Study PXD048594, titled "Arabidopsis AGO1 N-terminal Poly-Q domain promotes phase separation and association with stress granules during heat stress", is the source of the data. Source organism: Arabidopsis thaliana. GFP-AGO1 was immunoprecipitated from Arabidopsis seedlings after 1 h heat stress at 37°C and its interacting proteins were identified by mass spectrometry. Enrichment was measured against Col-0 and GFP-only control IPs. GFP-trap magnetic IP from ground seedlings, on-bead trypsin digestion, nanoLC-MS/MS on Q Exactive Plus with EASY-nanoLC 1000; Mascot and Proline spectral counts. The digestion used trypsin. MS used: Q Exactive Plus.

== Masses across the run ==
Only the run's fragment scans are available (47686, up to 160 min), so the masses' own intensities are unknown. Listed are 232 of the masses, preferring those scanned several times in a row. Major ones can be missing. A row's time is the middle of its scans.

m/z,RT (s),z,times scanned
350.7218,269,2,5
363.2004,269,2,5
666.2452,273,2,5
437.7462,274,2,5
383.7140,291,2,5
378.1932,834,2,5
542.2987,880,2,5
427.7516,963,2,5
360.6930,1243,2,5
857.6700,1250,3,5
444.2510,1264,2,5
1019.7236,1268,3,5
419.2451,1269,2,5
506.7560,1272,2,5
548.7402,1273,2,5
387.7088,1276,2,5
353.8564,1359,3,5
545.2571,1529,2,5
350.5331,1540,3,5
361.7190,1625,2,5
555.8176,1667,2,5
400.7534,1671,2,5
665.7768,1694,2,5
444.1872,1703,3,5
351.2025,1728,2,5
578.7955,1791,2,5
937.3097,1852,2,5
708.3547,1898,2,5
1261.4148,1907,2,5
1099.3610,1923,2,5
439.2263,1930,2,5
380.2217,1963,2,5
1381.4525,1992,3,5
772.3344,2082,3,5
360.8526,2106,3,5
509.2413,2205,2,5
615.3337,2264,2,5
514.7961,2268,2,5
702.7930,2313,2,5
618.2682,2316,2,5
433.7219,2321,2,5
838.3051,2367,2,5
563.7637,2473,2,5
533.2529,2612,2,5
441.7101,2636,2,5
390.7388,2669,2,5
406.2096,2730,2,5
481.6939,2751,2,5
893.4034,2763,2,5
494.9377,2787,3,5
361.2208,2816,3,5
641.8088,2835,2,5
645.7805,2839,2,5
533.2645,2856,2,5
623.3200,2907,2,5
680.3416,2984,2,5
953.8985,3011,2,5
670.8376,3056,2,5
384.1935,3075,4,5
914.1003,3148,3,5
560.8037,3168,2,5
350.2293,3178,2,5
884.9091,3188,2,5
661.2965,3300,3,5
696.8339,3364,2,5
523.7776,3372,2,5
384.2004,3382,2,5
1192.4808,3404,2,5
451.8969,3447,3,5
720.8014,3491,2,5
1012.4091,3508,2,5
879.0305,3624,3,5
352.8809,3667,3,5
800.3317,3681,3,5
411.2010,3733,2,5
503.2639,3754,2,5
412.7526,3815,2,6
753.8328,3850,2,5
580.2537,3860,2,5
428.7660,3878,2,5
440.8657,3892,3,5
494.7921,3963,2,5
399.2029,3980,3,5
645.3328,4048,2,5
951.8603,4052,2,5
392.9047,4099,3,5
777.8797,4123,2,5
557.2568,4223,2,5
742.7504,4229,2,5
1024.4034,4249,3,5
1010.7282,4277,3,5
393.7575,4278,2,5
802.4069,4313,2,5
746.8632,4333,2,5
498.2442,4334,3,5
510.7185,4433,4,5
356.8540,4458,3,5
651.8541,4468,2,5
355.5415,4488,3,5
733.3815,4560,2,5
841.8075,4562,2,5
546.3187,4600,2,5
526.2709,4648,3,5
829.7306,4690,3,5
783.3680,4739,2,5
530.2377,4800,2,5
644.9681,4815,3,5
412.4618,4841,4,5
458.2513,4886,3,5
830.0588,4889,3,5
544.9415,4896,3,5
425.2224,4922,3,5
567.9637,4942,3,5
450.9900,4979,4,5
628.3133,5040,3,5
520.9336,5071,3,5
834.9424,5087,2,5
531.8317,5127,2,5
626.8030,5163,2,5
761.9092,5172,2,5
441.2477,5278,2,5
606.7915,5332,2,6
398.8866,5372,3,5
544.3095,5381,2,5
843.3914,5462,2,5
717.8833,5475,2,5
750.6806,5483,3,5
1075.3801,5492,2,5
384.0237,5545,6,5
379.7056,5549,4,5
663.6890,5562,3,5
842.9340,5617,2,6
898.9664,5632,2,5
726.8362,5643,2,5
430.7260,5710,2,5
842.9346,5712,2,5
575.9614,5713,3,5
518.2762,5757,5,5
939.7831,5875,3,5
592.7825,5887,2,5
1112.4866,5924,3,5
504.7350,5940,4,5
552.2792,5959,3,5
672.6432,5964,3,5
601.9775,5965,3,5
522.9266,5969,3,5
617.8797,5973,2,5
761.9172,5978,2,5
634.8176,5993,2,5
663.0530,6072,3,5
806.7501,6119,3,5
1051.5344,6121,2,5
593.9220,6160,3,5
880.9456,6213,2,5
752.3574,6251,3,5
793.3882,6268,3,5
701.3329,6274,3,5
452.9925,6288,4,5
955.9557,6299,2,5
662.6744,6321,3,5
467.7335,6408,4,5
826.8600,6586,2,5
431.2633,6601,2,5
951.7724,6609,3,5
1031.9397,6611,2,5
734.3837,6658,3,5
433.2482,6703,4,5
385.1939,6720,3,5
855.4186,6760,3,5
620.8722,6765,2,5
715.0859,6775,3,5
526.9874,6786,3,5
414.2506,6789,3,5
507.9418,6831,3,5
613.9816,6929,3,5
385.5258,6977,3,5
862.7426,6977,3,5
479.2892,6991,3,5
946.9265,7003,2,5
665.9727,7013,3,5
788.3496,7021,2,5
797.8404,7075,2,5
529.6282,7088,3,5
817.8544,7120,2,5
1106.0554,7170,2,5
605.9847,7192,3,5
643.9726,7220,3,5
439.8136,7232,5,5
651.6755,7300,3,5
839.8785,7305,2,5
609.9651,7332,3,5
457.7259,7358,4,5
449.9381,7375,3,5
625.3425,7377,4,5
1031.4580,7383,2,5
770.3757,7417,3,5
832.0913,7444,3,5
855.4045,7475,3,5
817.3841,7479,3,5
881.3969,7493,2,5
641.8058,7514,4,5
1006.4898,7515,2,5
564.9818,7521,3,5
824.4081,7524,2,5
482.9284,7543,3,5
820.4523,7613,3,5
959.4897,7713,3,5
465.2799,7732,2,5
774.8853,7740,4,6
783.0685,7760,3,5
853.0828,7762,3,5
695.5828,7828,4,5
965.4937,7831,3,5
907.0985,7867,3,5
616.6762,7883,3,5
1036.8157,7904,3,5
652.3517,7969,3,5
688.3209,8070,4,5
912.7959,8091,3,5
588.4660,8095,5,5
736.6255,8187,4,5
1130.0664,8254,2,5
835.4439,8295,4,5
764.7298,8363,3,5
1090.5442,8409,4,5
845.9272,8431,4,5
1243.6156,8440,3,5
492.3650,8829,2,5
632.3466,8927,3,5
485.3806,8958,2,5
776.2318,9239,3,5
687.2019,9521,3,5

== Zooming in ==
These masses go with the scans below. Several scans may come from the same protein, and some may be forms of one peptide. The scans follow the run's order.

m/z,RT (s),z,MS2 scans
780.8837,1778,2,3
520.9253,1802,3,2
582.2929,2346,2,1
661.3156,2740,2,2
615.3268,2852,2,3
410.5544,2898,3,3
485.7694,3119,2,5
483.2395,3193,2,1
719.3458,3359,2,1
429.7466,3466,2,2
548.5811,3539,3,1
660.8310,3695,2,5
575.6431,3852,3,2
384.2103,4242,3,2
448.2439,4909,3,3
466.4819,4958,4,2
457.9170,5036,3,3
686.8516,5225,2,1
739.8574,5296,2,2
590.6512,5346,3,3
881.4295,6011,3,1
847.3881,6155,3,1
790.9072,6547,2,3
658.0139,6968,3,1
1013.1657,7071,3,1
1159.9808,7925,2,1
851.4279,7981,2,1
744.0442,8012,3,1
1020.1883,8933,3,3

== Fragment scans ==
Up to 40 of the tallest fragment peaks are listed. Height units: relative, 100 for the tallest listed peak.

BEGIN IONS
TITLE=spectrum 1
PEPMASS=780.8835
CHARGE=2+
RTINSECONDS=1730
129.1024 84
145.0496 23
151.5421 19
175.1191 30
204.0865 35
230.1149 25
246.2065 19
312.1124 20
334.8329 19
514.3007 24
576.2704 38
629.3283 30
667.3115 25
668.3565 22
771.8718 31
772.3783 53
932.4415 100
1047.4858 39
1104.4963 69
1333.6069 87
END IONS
Ranking:
1. KVTQGDGPTTSGAADR	fairly high
Protein: Ribonuclease TUDOR 1 (TSN1, Q8VZG7)
Labelled peaks:
y1: 175.1191
internal-TQ: 230.1149
b5: 514.3007
y6: 576.2704
b6: 629.3283
y14^2: 667.3115
p-H2O^2: 771.8718
p-NH3^2: 772.3783
y10: 932.4415
y11: 1047.4858
y12: 1104.4963
y14: 1333.6069

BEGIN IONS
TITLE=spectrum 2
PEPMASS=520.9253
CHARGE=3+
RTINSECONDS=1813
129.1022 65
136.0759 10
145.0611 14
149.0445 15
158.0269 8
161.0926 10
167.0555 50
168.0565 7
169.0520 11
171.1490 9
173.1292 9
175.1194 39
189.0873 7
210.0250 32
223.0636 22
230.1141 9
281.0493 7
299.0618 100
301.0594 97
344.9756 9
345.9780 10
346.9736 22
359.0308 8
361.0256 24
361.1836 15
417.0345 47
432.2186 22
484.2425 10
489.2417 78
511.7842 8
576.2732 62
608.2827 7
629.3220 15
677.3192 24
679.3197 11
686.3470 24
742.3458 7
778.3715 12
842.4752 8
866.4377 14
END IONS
The same neutral mass as scan 1, in a different charge state. Recurring here: that scan's b6, y1 and y6.
Ranking:
1. KVTQGDGPTTSGAADR	high
Protein: Ribonuclease TUDOR 1 (TSN1, Q8VZG7)
Labelled peaks:
y1: 175.1194
y3: 361.1836
y4: 432.2186
b10-H2O^2: 484.2425
y5: 489.2417
y6: 576.2732
b6: 629.3220
y7: 677.3192
b7: 686.3470
y8: 778.3715
b9-H2O: 866.4377

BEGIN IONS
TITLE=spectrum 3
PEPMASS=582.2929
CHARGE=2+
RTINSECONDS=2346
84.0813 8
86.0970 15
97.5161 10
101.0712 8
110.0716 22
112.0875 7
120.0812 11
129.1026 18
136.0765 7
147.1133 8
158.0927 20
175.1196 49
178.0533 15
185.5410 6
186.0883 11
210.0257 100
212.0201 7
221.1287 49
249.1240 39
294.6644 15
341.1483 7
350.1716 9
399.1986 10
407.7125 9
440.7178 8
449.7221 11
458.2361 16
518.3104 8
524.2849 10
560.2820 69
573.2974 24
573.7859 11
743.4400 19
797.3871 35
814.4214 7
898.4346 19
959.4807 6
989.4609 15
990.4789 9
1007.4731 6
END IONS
Ranking:
1. TFTPERQER	high
Protein: Catalase-2 (CAT2, P25819)
Labelled peaks:
imm(Q): 101.0712
imm(R-NH3): 112.0875
imm(F): 120.0812
y1-NH3: 158.0927
y1: 175.1196
a2: 221.1287
b2: 249.1240
y4^2: 294.6644
b3: 350.1716
y6-NH3^2: 399.1986
y6^2: 407.7125
y7-NH3^2: 449.7221
y7^2: 458.2361
p-NH3^2: 573.7859
y6-NH3: 797.3871
y6: 814.4214
y7-NH3: 898.4346
b8: 989.4609

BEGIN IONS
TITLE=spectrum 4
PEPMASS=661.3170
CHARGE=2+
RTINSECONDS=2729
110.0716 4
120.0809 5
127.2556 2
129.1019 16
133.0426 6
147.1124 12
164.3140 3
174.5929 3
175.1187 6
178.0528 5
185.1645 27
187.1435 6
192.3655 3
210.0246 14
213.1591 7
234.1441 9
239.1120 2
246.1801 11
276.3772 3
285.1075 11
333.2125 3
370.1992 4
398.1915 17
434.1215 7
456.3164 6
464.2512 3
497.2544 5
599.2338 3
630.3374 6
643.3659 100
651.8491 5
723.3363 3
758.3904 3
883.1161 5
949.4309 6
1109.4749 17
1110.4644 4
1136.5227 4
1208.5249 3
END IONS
Ranking:
1. IVC[Carbamidomethyl]ENNQMVSK	high
Protein: Uncharacterized protein F17J6.9 (F17J6.9, Q9C6Q0)
Labelled peaks:
y1-H2O: 129.1019
imm(C(cam)): 133.0426
y1: 147.1124
a2: 185.1645
b2: 213.1591
y2: 234.1441
y3: 333.2125
y4: 464.2512
y8: 949.4309
y9: 1109.4749
y10: 1208.5249

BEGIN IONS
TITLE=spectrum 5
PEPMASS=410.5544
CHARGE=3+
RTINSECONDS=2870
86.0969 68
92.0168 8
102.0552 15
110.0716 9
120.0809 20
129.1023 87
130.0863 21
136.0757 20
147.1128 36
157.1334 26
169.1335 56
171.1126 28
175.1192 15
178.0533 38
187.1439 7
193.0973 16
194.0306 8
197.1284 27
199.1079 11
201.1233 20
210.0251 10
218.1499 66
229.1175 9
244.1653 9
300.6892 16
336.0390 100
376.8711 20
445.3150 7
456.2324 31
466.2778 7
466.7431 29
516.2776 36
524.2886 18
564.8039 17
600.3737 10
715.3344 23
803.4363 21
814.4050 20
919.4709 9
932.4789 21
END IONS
Ranking:
1. TPVENSLRDAK	high
Protein: Heat shock 70 kDa protein 6, chloroplastic (HSP70-6, Q9STW6) (or a close relative)
Labelled peaks:
imm(L/I): 86.0969
imm(E): 102.0552
y1-H2O: 129.1023
y1-NH3: 130.0863
y1: 147.1128
a2: 171.1126
b2: 199.1079
y2-NH3: 201.1233
y2: 218.1499
y10^3: 376.8711
y8^2: 466.7431
y9^2: 516.2776
y10^2: 564.8039
y7: 803.4363
y8: 932.4789

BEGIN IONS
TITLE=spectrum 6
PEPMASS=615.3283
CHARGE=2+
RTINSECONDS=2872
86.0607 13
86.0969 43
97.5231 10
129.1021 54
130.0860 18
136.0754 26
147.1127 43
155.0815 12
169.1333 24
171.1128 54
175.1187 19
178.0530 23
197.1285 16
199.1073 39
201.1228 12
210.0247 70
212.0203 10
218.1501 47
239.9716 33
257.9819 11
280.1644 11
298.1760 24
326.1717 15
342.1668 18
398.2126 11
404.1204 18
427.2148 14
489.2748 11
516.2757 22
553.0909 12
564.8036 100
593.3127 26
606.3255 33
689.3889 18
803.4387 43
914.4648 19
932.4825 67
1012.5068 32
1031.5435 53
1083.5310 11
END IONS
Same neutral mass as scan 5, at another charge and at about the same time. The peaks in common include scan 5's b2, y1, y2, y7, y8, y9^2 and y10^2.
Ranking:
1. TPVENSLRDAK	high
Protein: Heat shock 70 kDa protein 6, chloroplastic (HSP70-6, Q9STW6) (or a close relative)
Labelled peaks:
imm(L/I): 86.0969
y1-H2O: 129.1021
y1-NH3: 130.0860
y1: 147.1127
internal-PV-CO: 169.1333
a2: 171.1128
internal-PV: 197.1285
b2: 199.1073
y2-NH3: 201.1228
y2: 218.1501
b3-H2O: 280.1644
b3: 298.1760
internal-PVE: 326.1717
b4: 427.2148
y4: 489.2748
y9^2: 516.2757
y10^2: 564.8036
p-H2O^2: 606.3255
y6: 689.3889
y7: 803.4387
y8-H2O: 914.4648
y8: 932.4825
b9: 1012.5068
y9: 1031.5435
b10: 1083.5310

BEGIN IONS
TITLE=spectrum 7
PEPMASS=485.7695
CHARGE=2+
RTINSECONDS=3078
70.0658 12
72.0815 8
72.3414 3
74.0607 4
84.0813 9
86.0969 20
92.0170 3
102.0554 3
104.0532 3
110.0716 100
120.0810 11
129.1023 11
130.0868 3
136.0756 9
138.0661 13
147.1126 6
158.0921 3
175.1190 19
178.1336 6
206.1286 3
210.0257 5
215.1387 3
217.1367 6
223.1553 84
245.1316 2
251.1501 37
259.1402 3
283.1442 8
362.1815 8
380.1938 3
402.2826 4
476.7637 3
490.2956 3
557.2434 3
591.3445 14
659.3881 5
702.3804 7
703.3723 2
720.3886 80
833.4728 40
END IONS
Ranking:
1. HIETTLTR	high
Protein: Heat shock 70 kDa protein 6, chloroplastic (HSP70-6, Q9STW6) (or a close relative)
Labelled peaks:
imm(T): 74.0607
imm(L/I): 86.0969
imm(E): 102.0554
imm(H): 110.0716
y1-NH3: 158.0921
y1: 175.1190
internal-TL: 215.1387
a2: 223.1553
b2: 251.1501
y2-NH3: 259.1402
b3-H2O: 362.1815
b3: 380.1938
p-H2O^2: 476.7637
y4: 490.2956
y5: 591.3445
y6-H2O: 702.3804
y6: 720.3886
y7: 833.4728

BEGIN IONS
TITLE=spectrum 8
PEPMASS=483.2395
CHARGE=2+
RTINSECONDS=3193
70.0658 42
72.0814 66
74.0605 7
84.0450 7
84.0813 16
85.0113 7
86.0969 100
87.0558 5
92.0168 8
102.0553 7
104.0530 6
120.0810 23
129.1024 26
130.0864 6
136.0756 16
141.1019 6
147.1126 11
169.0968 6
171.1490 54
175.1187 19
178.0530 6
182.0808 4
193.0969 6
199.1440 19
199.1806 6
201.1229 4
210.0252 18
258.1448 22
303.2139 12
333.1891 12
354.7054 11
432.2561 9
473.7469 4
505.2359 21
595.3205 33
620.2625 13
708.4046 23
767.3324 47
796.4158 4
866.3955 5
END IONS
Ranking:
1. VVFDGDTGR	high
Protein: hypothetical protein (At1g60000, A0A178WD38)
Labelled peaks:
imm(V): 72.0814
imm(T): 74.0605
imm(F): 120.0810
a2: 171.1490
y1: 175.1187
b2: 199.1440
y3: 333.1891
y5: 505.2359
y6: 620.2625
y7: 767.3324
y8: 866.3955

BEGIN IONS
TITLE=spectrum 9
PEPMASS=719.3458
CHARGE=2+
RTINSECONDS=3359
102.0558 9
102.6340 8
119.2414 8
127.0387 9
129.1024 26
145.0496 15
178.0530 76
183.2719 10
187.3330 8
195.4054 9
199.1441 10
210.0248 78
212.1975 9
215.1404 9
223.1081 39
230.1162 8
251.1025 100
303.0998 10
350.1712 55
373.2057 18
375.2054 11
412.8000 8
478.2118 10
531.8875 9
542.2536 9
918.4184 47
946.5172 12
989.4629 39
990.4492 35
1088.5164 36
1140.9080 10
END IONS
Ranking:
1. SYVVAGSDTANPEK	fairly high
Protein: Protein PAF1 homolog (VIP2, F4HQA1)
Labelled peaks:
imm(E): 102.0558
y1-H2O: 129.1024
internal-VV: 199.1441
a2: 223.1081
b2: 251.1025
b3: 350.1712
y3: 373.2057
y9: 918.4184
y10: 989.4629
y11: 1088.5164

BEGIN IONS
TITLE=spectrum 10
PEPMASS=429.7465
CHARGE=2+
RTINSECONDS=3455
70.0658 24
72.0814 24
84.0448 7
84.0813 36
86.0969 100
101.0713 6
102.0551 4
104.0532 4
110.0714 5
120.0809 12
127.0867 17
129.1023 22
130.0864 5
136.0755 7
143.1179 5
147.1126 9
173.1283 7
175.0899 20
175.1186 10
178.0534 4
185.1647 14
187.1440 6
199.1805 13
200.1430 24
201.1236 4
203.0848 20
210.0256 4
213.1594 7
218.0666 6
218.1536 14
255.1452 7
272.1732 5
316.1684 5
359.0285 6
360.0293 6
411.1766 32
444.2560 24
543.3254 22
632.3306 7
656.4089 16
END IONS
Ranking:
1. AMIVTAPR	high
Protein: Ribonuclease TUDOR 1 (TSN1, Q8VZG7)
Labelled peaks:
imm(P): 70.0658
imm(V): 72.0814
imm(L/I): 86.0969
imm(M): 104.0532
internal-VT-CO: 173.1283
a2: 175.0899
y1: 175.1186
internal-IV-CO: 185.1647
internal-VT: 201.1236
b2: 203.0848
internal-IV: 213.1594
y2-NH3: 255.1452
y2: 272.1732
b3: 316.1684
y4: 444.2560
y5: 543.3254
y6: 656.4089

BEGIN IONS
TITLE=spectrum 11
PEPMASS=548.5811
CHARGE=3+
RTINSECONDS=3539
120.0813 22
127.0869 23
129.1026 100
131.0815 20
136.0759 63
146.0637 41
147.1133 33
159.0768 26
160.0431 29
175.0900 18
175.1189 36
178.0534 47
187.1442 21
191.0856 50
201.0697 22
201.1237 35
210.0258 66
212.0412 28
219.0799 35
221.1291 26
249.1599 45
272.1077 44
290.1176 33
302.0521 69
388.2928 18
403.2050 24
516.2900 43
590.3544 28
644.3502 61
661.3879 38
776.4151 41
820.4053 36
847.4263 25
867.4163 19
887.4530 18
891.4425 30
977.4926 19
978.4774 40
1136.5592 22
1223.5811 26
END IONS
Ranking:
1. MSAMSSASDN[Deamidated]ASDLKK	high
Protein: ATP synthase gamma chain 1, chloroplastic (ATPC1, Q01908)
Labelled peaks:
y1-H2O: 129.1026
y1: 147.1133
a2: 191.0856
b2-H2O: 201.0697
b2: 219.0799
b3-H2O: 272.1077
b3: 290.1176
y3: 388.2928
y5: 590.3544
y6: 661.3879
y7: 776.4151
y8: 891.4425
y9: 978.4774
y11: 1136.5592
y12: 1223.5811

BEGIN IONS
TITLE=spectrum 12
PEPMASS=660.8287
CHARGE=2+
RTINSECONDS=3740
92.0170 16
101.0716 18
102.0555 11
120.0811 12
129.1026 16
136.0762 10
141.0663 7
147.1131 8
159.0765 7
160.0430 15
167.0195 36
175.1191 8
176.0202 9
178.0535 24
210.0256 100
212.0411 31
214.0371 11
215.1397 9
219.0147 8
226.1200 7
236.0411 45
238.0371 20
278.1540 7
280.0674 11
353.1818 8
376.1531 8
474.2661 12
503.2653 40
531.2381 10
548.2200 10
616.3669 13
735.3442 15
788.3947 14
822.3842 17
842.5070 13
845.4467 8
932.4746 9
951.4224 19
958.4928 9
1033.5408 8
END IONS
Ranking:
1. ASETSTQLPQMK	fairly high
Protein: UDP-xylose transporter 3 (UXT3, Q8RXL8)
Labelled peaks:
imm(Q): 101.0716
imm(E): 102.0555
y1-H2O: 129.1026
b2-H2O: 141.0663
y1: 147.1131
b2: 159.0765
y2: 278.1540
y4: 503.2653
y9: 1033.5408

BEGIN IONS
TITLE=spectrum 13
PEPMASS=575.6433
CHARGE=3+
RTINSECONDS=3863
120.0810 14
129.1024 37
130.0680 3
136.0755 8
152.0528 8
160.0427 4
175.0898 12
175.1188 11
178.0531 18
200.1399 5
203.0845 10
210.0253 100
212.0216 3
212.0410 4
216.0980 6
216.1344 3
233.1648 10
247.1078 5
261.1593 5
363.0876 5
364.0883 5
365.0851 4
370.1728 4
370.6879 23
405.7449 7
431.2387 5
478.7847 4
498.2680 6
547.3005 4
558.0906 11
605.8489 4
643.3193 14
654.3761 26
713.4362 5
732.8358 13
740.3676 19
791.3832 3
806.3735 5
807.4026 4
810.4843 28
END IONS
Ranking:
1. MASQPAGGSKPPTVQIR	fairly high
Protein: Ras-related protein RABD2c (RABD2C, Q9SEH3)
Labelled peaks:
a2: 175.0898
y1: 175.1188
b2: 203.0845
internal-PAGGS: 370.1728
y7^2: 405.7449
internal-PAGGSK: 498.2680
y12^2: 605.8489
y13^2: 654.3761
y6: 713.4362
y7: 810.4843

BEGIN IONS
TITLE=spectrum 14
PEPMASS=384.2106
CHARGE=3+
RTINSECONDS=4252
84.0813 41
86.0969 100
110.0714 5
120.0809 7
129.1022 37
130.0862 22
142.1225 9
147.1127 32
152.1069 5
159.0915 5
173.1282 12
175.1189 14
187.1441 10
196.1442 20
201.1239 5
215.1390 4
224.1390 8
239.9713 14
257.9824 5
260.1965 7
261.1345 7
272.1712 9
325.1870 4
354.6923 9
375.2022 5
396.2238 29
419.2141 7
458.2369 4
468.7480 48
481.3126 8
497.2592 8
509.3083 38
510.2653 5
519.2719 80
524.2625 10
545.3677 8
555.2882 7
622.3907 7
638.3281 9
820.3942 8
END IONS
Ranking:
1. LTVERETFR	high
Protein: ATP synthase gamma chain 1, chloroplastic (ATPC1, Q01908)
Labelled peaks:
imm(L/I): 86.0969
imm(F): 120.0809
internal-TV-CO: 173.1282
y1: 175.1189
a2: 187.1441
internal-TV: 201.1239
b2: 215.1390
y5^2: 354.6923
y6^2: 419.2141
y7^2: 468.7480
y8-H2O^2: 510.2653
y8^2: 519.2719
y6-NH3: 820.3942

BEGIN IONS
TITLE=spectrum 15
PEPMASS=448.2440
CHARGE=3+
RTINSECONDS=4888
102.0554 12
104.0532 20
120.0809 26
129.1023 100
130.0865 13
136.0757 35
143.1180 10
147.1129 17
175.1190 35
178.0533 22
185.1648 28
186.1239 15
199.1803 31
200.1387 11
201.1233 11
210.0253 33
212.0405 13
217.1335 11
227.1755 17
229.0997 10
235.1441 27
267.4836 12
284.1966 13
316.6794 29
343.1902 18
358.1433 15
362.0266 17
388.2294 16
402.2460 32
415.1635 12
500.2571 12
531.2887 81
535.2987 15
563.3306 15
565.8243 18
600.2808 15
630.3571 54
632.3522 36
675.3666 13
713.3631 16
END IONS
Ranking:
1. GKPMEGIVEQVR	high
Protein: Ribonuclease TUDOR 1 (TSN1, Q8VZG7) (or a close relative)
Labelled peaks:
imm(E): 102.0554
imm(M): 104.0532
y1: 175.1190
b2: 186.1239
internal-PME: 358.1433
y3: 402.2460
internal-PMEG: 415.1635
y4: 531.2887
b6: 600.2808
y5: 630.3571
b7: 713.3631

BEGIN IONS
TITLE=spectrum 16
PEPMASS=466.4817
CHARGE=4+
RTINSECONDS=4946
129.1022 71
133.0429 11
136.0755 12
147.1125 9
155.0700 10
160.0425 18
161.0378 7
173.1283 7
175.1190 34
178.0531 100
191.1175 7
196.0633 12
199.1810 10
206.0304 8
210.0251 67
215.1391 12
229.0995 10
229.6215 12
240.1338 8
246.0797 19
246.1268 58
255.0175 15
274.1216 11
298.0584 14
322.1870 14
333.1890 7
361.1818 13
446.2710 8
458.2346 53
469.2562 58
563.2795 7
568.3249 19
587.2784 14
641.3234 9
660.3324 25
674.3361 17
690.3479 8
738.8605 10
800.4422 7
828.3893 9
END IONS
Ranking:
1. C[Carbamidomethyl]IIEKENNFKEPGER	high
Protein: Catalase-2 (CAT2, P25819)
Labelled peaks:
a1: 133.0429
y1: 175.1190
y4^2: 229.6215
a2: 246.1268
b2: 274.1216
y3: 361.1818
y4: 458.2346
y5: 587.2784
y11^2: 674.3361
y12^2: 738.8605

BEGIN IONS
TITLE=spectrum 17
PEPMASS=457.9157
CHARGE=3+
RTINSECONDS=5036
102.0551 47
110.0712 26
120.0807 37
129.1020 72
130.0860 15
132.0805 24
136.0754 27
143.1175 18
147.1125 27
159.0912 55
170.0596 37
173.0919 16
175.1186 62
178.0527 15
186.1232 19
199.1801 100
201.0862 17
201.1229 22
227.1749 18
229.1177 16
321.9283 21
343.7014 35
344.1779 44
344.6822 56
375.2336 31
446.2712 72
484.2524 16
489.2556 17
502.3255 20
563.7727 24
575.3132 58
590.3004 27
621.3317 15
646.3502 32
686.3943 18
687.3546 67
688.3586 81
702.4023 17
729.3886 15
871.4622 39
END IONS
Ranking:
1. WSKVPGAAEASIR	high
Protein: Ribonuclease TUDOR 1 (TSN1, Q8VZG7) (or a close relative)
Labelled peaks:
imm(E): 102.0551
imm(W): 159.0912
y1: 175.1186
y3: 375.2336
y4: 446.2712
b4-NH3: 484.2524
y5: 575.3132
y6: 646.3502
y9: 871.4622

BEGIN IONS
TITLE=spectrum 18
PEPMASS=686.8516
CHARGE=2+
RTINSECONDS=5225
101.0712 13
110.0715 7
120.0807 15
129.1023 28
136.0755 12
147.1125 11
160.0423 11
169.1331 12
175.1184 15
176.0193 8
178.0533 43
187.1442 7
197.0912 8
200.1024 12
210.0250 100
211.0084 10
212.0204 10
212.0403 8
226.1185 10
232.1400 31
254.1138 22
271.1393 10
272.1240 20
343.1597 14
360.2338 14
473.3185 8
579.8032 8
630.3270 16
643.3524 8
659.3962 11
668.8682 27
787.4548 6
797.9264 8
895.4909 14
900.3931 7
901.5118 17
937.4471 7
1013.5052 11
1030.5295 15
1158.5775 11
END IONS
Ranking:
1. [Acetyl]-ATGAENQWLKGR	high
Protein: Ribonuclease TUDOR 1 (TSN1, Q8VZG7)
Labelled peaks:
imm(Q): 101.0712
y1: 175.1184
b2-H2O: 197.0912
y2: 232.1400
b3-H2O: 254.1138
b3: 272.1240
b4: 343.1597
y3: 360.2338
y4: 473.3185
y10^2: 579.8032
y11^2: 630.3270
y5: 659.3962
y6: 787.4548
b8: 900.3931
y8-NH3: 1013.5052
y8: 1030.5295

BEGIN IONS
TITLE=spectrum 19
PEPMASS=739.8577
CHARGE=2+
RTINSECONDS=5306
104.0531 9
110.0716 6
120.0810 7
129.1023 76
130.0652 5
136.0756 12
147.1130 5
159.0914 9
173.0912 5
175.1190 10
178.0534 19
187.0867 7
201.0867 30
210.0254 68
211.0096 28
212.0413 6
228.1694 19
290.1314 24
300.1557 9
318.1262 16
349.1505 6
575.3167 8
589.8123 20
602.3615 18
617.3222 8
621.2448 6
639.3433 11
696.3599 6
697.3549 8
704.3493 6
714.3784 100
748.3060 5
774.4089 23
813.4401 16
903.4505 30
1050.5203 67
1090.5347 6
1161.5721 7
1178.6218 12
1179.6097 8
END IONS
Ranking:
1. MWANYVPPATNSK	high
Protein: Ribonuclease TUDOR 1 (TSN1, Q8VZG7)
Labelled peaks:
imm(M): 104.0531
y1-H2O: 129.1023
imm(Y): 136.0756
y1: 147.1130
imm(W): 159.0914
a2: 290.1314
y6-H2O^2: 300.1557
b2: 318.1262
internal-ANY: 349.1505
y6: 617.3222
y7-H2O: 696.3599
y7-NH3: 697.3549
y7: 714.3784
b6-NH3: 748.3060
y8: 813.4401
y10: 1090.5347
y11: 1161.5721

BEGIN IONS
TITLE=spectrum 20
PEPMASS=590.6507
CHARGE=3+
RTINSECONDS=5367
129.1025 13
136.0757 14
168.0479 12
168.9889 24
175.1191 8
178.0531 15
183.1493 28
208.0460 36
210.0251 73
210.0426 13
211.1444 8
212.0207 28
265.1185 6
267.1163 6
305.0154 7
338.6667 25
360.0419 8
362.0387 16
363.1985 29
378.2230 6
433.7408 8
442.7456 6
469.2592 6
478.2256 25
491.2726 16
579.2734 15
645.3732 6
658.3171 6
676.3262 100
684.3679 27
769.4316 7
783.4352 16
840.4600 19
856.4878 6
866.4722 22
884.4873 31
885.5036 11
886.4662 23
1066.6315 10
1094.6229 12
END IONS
Ranking:
1. IGRIEDVTPIPTDSTR	high
Protein: Small ribosomal subunit protein uS11y (RPS14B, Q9CAX6) (or a close relative)
Labelled peaks:
y1: 175.1191
internal-PI-CO: 183.1493
internal-PI: 211.1444
y6^2: 338.6667
y3: 363.1985
b8-H2O^2: 433.7408
b8^2: 442.7456
y4: 478.2256
b9^2: 491.2726
y5: 579.2734
y6-H2O: 658.3171
y6: 676.3262
b6: 684.3679
b7: 783.4352
a8: 856.4878
b8-H2O: 866.4722
b8: 884.4873
y8: 886.4662
a10: 1066.6315
b10: 1094.6229

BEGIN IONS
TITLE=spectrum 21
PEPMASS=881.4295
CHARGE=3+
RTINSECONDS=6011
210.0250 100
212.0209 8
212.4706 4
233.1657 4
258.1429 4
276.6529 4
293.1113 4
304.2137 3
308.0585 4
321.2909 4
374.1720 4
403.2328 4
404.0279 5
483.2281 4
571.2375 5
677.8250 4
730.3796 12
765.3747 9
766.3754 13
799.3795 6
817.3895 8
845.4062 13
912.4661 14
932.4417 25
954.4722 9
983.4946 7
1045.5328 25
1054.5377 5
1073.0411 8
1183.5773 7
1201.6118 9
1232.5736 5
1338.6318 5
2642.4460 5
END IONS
Ranking:
1. ESEKDPLIAAENGSGVLSDGGGGVQQK	fairly high
Protein: UDP-xylose transporter 3 (UXT3, Q8RXL8)
Labelled peaks:
y2-NH3: 258.1429
y3: 403.2328
b5-H2O: 571.2375
b13^2: 677.8250
y8: 730.3796
b7: 799.3795
y9: 845.4062
b8: 912.4661
y10: 932.4417
b9: 983.4946
y11: 1045.5328
b10: 1054.5377
b11: 1183.5773
y13: 1201.6118

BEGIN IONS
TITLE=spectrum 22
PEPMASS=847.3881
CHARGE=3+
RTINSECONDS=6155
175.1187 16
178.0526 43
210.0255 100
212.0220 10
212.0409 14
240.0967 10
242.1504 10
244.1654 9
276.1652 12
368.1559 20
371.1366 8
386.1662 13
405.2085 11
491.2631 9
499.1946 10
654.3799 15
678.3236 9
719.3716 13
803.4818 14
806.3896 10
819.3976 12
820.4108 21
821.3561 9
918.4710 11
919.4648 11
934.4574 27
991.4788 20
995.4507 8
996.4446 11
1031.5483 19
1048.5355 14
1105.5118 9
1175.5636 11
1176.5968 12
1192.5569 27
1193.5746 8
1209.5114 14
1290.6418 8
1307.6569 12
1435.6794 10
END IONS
Ranking:
1. IWENYVEGEEVSNGNTNTVETR	fairly high
Protein: Ribonuclease TUDOR 1 (TSN1, Q8VZG7)
Labelled peaks:
y1: 175.1187
y2: 276.1652
y3: 405.2085
y6: 719.3716
y7: 820.4108
y8: 934.4574
y9: 991.4788
y10: 1105.5118
y11: 1192.5569

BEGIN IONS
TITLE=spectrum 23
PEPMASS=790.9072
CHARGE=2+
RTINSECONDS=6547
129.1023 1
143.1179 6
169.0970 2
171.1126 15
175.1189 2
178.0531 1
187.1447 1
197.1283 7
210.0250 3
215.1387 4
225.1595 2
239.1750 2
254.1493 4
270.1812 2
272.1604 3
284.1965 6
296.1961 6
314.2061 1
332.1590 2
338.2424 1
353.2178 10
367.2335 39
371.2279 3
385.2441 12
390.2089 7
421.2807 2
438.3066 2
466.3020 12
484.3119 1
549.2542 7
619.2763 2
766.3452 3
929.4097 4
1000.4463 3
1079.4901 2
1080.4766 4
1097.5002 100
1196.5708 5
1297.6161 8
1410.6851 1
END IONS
Ranking:
1. AVITVPAYFNDSQR	high
Protein: Heat shock 70 kDa protein 6, chloroplastic (HSP70-6, Q9STW6) (or a close relative)
Labelled peaks:
a2: 143.1179
internal-PA: 169.0970
b2: 171.1126
y1: 175.1189
internal-IT-CO: 187.1447
internal-VP: 197.1283
internal-IT: 215.1387
b3: 284.1965
internal-VIT-H2O: 296.1961
internal-VIT: 314.2061
internal-PAY: 332.1590
b4-H2O: 367.2335
b4: 385.2441
y3: 390.2089
b5-H2O: 466.3020
b5: 484.3119
y9^2: 549.2542
y5: 619.2763
y6: 766.3452
y7: 929.4097
y8: 1000.4463
y9-H2O: 1079.4901
y9-NH3: 1080.4766
y9: 1097.5002
y10: 1196.5708
y11: 1297.6161

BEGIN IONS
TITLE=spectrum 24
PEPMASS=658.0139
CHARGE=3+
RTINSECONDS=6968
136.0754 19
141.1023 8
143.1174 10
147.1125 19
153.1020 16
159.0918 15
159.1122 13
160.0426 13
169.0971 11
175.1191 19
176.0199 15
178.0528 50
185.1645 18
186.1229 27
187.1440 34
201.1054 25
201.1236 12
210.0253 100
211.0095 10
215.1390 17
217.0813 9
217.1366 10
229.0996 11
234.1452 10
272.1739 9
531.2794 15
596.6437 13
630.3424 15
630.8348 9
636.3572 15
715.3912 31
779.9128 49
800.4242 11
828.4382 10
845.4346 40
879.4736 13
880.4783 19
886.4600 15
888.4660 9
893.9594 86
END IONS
Ranking:
1. GKPMEGIVEQVRDGSTIR	fairly high
Protein: Ribonuclease TUDOR 1 (TSN1, Q8VZG7) (or a close relative)
Labelled peaks:
b2-NH3: 169.0971
y1: 175.1191
b2: 186.1229
y11^2: 630.3424
y13^2: 715.3912
y14^2: 779.9128
y15^2: 845.4346
y16^2: 893.9594

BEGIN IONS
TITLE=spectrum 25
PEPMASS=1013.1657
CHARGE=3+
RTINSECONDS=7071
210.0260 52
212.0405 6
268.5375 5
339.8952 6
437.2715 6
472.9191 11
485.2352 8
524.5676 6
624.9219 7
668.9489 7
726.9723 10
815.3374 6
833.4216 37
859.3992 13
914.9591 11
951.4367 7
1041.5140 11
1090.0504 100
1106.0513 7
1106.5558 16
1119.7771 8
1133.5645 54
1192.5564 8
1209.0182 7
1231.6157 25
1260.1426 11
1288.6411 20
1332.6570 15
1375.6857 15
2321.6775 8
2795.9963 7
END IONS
Ranking:
1. GMVSSGGPVSPGPVYPGGRPGAGGLMPGMPGTR	fairly high
Protein: Eukaryotic translation initiation factor isoform 4G-1 (EIF(ISO)4G1, Q93ZT6)
Labelled peaks:
y18^2: 833.4216
b10: 859.3992
y19^2: 914.9591
y22^2: 1041.5140
y23^2: 1090.0504
y24^2: 1133.5645
y26^2: 1231.6157
y27^2: 1260.1426
y28^2: 1288.6411
y30^2: 1375.6857

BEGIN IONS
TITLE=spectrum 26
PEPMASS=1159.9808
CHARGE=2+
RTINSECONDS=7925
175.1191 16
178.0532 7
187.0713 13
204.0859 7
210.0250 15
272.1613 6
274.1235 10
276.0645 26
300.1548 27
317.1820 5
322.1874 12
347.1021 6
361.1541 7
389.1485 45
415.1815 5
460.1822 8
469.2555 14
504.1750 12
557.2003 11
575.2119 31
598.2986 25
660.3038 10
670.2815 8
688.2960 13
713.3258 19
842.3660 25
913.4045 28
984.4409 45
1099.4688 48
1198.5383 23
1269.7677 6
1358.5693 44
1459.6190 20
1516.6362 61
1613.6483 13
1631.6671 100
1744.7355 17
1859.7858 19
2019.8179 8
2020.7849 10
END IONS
Ranking:
1. GEIC[Carbamidomethyl]DIN[Deamidated]GTC[Carbamidomethyl]VDAAEDEFFR	high
Protein: ATP synthase gamma chain 1, chloroplastic (ATPC1, Q01908)
Labelled peaks:
y1: 175.1191
b2: 187.0713
a3: 272.1613
internal-IC[Carbamidomethyl]: 274.1235
internal-C[Carbamidomethyl]D: 276.0645
b3: 300.1548
y2: 322.1874
internal-TC[Carbamidomethyl]V: 361.1541
internal-IC[Carbamidomethyl]D: 389.1485
b4: 460.1822
y3: 469.2555
internal-C[Carbamidomethyl]DIN[Deamidated]: 504.1750
b5-H2O: 557.2003
b5: 575.2119
y4: 598.2986
a6: 660.3038
b6-H2O: 670.2815
b6: 688.2960
y5: 713.3258
y6: 842.3660
y7: 913.4045
y8: 984.4409
y9: 1099.4688
y10: 1198.5383
y11: 1358.5693
y12: 1459.6190
y13: 1516.6362
y14-H2O: 1613.6483
y14: 1631.6671
y15: 1744.7355
y16: 1859.7858
y17: 2019.8179

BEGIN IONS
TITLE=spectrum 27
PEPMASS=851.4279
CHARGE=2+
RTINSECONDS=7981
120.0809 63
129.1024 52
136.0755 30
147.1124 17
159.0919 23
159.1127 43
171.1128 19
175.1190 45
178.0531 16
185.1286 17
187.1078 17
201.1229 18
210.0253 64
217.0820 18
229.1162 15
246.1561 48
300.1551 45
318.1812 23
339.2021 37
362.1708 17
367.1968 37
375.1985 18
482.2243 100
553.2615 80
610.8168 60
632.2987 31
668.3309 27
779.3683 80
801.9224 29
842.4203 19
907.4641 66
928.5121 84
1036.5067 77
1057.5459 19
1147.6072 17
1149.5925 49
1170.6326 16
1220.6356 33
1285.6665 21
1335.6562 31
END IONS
Ranking:
1. [Gln->pyro-Glu]-QAALDALEKFQEEAR	high
Protein: Ribonuclease TUDOR 1 (TSN1, Q8VZG7)
Labelled peaks:
imm(F): 120.0809
y1: 175.1190
internal-AL: 185.1286
internal-LD-CO: 201.1229
internal-LD: 229.1162
y2: 246.1561
internal-ALD: 300.1551
a4: 339.2021
b4: 367.1968
y3: 375.1985
b5: 482.2243
b6: 553.2615
y10^2: 610.8168
y5: 632.2987
y11^2: 668.3309
y6: 779.3683
p-H2O^2: 842.4203
y7: 907.4641
y8: 1036.5067
y9: 1149.5925
y10: 1220.6356
y11: 1335.6562
Probable co-eluting peptide: AVFVDLEPTVIDEVR, 2+, precursor 851.46. Ions: b2 171.1128, b3 318.1812, y8 928.5121, y9 1057.5459, y10 1170.6326, y11 1285.6665

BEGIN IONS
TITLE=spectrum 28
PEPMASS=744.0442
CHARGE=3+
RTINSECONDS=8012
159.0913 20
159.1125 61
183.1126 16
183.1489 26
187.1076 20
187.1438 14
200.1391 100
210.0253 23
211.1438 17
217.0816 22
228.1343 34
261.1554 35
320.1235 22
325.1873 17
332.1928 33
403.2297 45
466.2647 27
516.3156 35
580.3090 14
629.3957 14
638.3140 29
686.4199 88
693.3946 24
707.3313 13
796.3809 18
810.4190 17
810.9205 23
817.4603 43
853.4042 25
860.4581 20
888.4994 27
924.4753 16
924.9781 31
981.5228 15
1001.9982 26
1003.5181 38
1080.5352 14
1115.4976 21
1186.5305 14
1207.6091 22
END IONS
Ranking:
1. NLPPSAIGDSAGFDAMGLLAANK	high
Protein: Ribonuclease TUDOR 1 (TSN1, Q8VZG7)
Labelled peaks:
internal-LP-CO: 183.1489
a2: 200.1391
internal-LP: 211.1438
b2: 228.1343
y2: 261.1554
internal-GFD: 320.1235
b3: 325.1873
y3: 332.1928
y4: 403.2297
internal-PPSAI: 466.2647
y5: 516.3156
b6: 580.3090
y6: 629.3957
y7: 686.4199
b7: 693.3946
y8: 817.4603
y9: 888.4994
y21^2: 1001.9982
y10: 1003.5181
b12: 1080.5352
y12: 1207.6091

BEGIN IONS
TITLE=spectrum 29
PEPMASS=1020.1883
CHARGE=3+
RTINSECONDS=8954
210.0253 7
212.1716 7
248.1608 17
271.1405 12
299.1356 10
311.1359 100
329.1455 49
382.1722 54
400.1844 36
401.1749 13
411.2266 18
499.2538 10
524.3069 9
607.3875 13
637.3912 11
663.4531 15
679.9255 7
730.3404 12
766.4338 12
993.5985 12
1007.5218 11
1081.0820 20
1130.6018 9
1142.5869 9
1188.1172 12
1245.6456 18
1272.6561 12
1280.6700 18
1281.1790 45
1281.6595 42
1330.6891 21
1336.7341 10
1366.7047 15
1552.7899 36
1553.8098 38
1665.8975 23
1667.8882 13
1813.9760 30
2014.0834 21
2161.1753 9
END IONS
Ranking:
1. EAQAVADDVFSLFISEEVDKVELLYTK	fairly high
Protein: ATP synthase gamma chain 1, chloroplastic (ATPC1, Q01908)
Labelled peaks:
y2: 248.1608
internal-AQA: 271.1405
b3-H2O: 311.1359
b3: 329.1455
b4-H2O: 382.1722
b4: 400.1844
y3: 411.2266
b5: 499.2538
y4: 524.3069
y5: 637.3912
y6: 766.4338
y8: 993.5985
y22^2: 1280.6700
y22^2 13C: 1281.1790
y11: 1336.7341
y14: 1665.8975

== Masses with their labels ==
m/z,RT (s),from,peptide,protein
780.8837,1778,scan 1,KVTQGDGPTTSGAADR,TSN1
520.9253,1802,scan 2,KVTQGDGPTTSGAADR,TSN1
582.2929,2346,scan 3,TFTPERQER,CAT2
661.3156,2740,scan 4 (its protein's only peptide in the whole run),IVC[Carbamidomethyl]ENNQMVSK,F17J6.9 (rests on one peptide)
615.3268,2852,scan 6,TPVENSLRDAK,HSP70-6 (or a close relative)
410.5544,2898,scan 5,TPVENSLRDAK,HSP70-6 (or a close relative)
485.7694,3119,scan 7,HIETTLTR,HSP70-6 (or a close relative)
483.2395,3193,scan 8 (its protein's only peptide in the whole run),VVFDGDTGR,hypothetical protein (A0A178WD38) (rests on one peptide)
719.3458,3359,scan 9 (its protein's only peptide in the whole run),SYVVAGSDTANPEK,VIP2 (rests on one peptide)
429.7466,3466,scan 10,AMIVTAPR,TSN1
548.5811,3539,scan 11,MSAMSSASDN[Deamidated]ASDLKK,ATPC1
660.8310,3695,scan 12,ASETSTQLPQMK,UXT3
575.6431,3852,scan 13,MASQPAGGSKPPTVQIR,RABD2C
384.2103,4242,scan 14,LTVERETFR,ATPC1
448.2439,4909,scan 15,GKPMEGIVEQVR,TSN1 (or a close relative)
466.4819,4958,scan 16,C[Carbamidomethyl]IIEKENNFKEPGER,CAT2
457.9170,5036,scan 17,WSKVPGAAEASIR,TSN1 (or a close relative)
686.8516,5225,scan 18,[Acetyl]-ATGAENQWLKGR,TSN1
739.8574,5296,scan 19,MWANYVPPATNSK,TSN1
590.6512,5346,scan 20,IGRIEDVTPIPTDSTR,RPS14B (or a close relative)
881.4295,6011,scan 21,ESEKDPLIAAENGSGVLSDGGGGVQQK,UXT3
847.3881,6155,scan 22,IWENYVEGEEVSNGNTNTVETR,TSN1
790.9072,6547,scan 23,AVITVPAYFNDSQR,HSP70-6 (or a close relative)
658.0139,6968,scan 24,GKPMEGIVEQVRDGSTIR,TSN1 (or a close relative)
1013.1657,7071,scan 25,GMVSSGGPVSPGPVYPGGRPGAGGLMPGMPGTR,EIF(ISO)4G1
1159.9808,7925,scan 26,GEIC[Carbamidomethyl]DIN[Deamidated]GTC[Carbamidomethyl]VDAAEDEFFR,ATPC1
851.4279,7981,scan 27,[Gln->pyro-Glu]-QAALDALEKFQEEAR,TSN1
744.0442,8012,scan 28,NLPPSAIGDSAGFDAMGLLAANK,TSN1
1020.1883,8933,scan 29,EAQAVADDVFSLFISEEVDKVELLYTK,ATPC1

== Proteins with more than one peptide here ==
- Scans 1, 2, 10, 15, 17, 18, 19, 22, 24, 27 and 28: 10 peptides of Ribonuclease TUDOR 1 (TSN1, Q8VZG7). These scans cover residues 2-13, 149-202, 361-373, 459-474, 711-732, 802-809 and 947-961 of its 991 residues. 3 of the peptides could also come from a close relative.
- Scans 3 and 16: 2 peptides of Catalase-2 (CAT2, P25819). These scans cover residues 420-434 and 437-445 of its 492 residues.
- Scans 5, 6, 7 and 23: 3 peptides of Heat shock 70 kDa protein 6, chloroplastic (HSP70-6, Q9STW6). These scans cover residues 214-227, 366-373 and 389-399 of its 718 residues. Each could also come from a close relative.
- Scans 11, 14, 26 and 29: 4 peptides of ATP synthase gamma chain 1, chloroplastic (ATPC1, Q01908). These scans cover residues 199-225, 246-265, 273-281 and 329-344 of its 373 residues.
- Scans 12 and 21: 2 peptides of UDP-xylose transporter 3 (UXT3, Q8RXL8). These scans cover residues 305-343 of its 357 residues.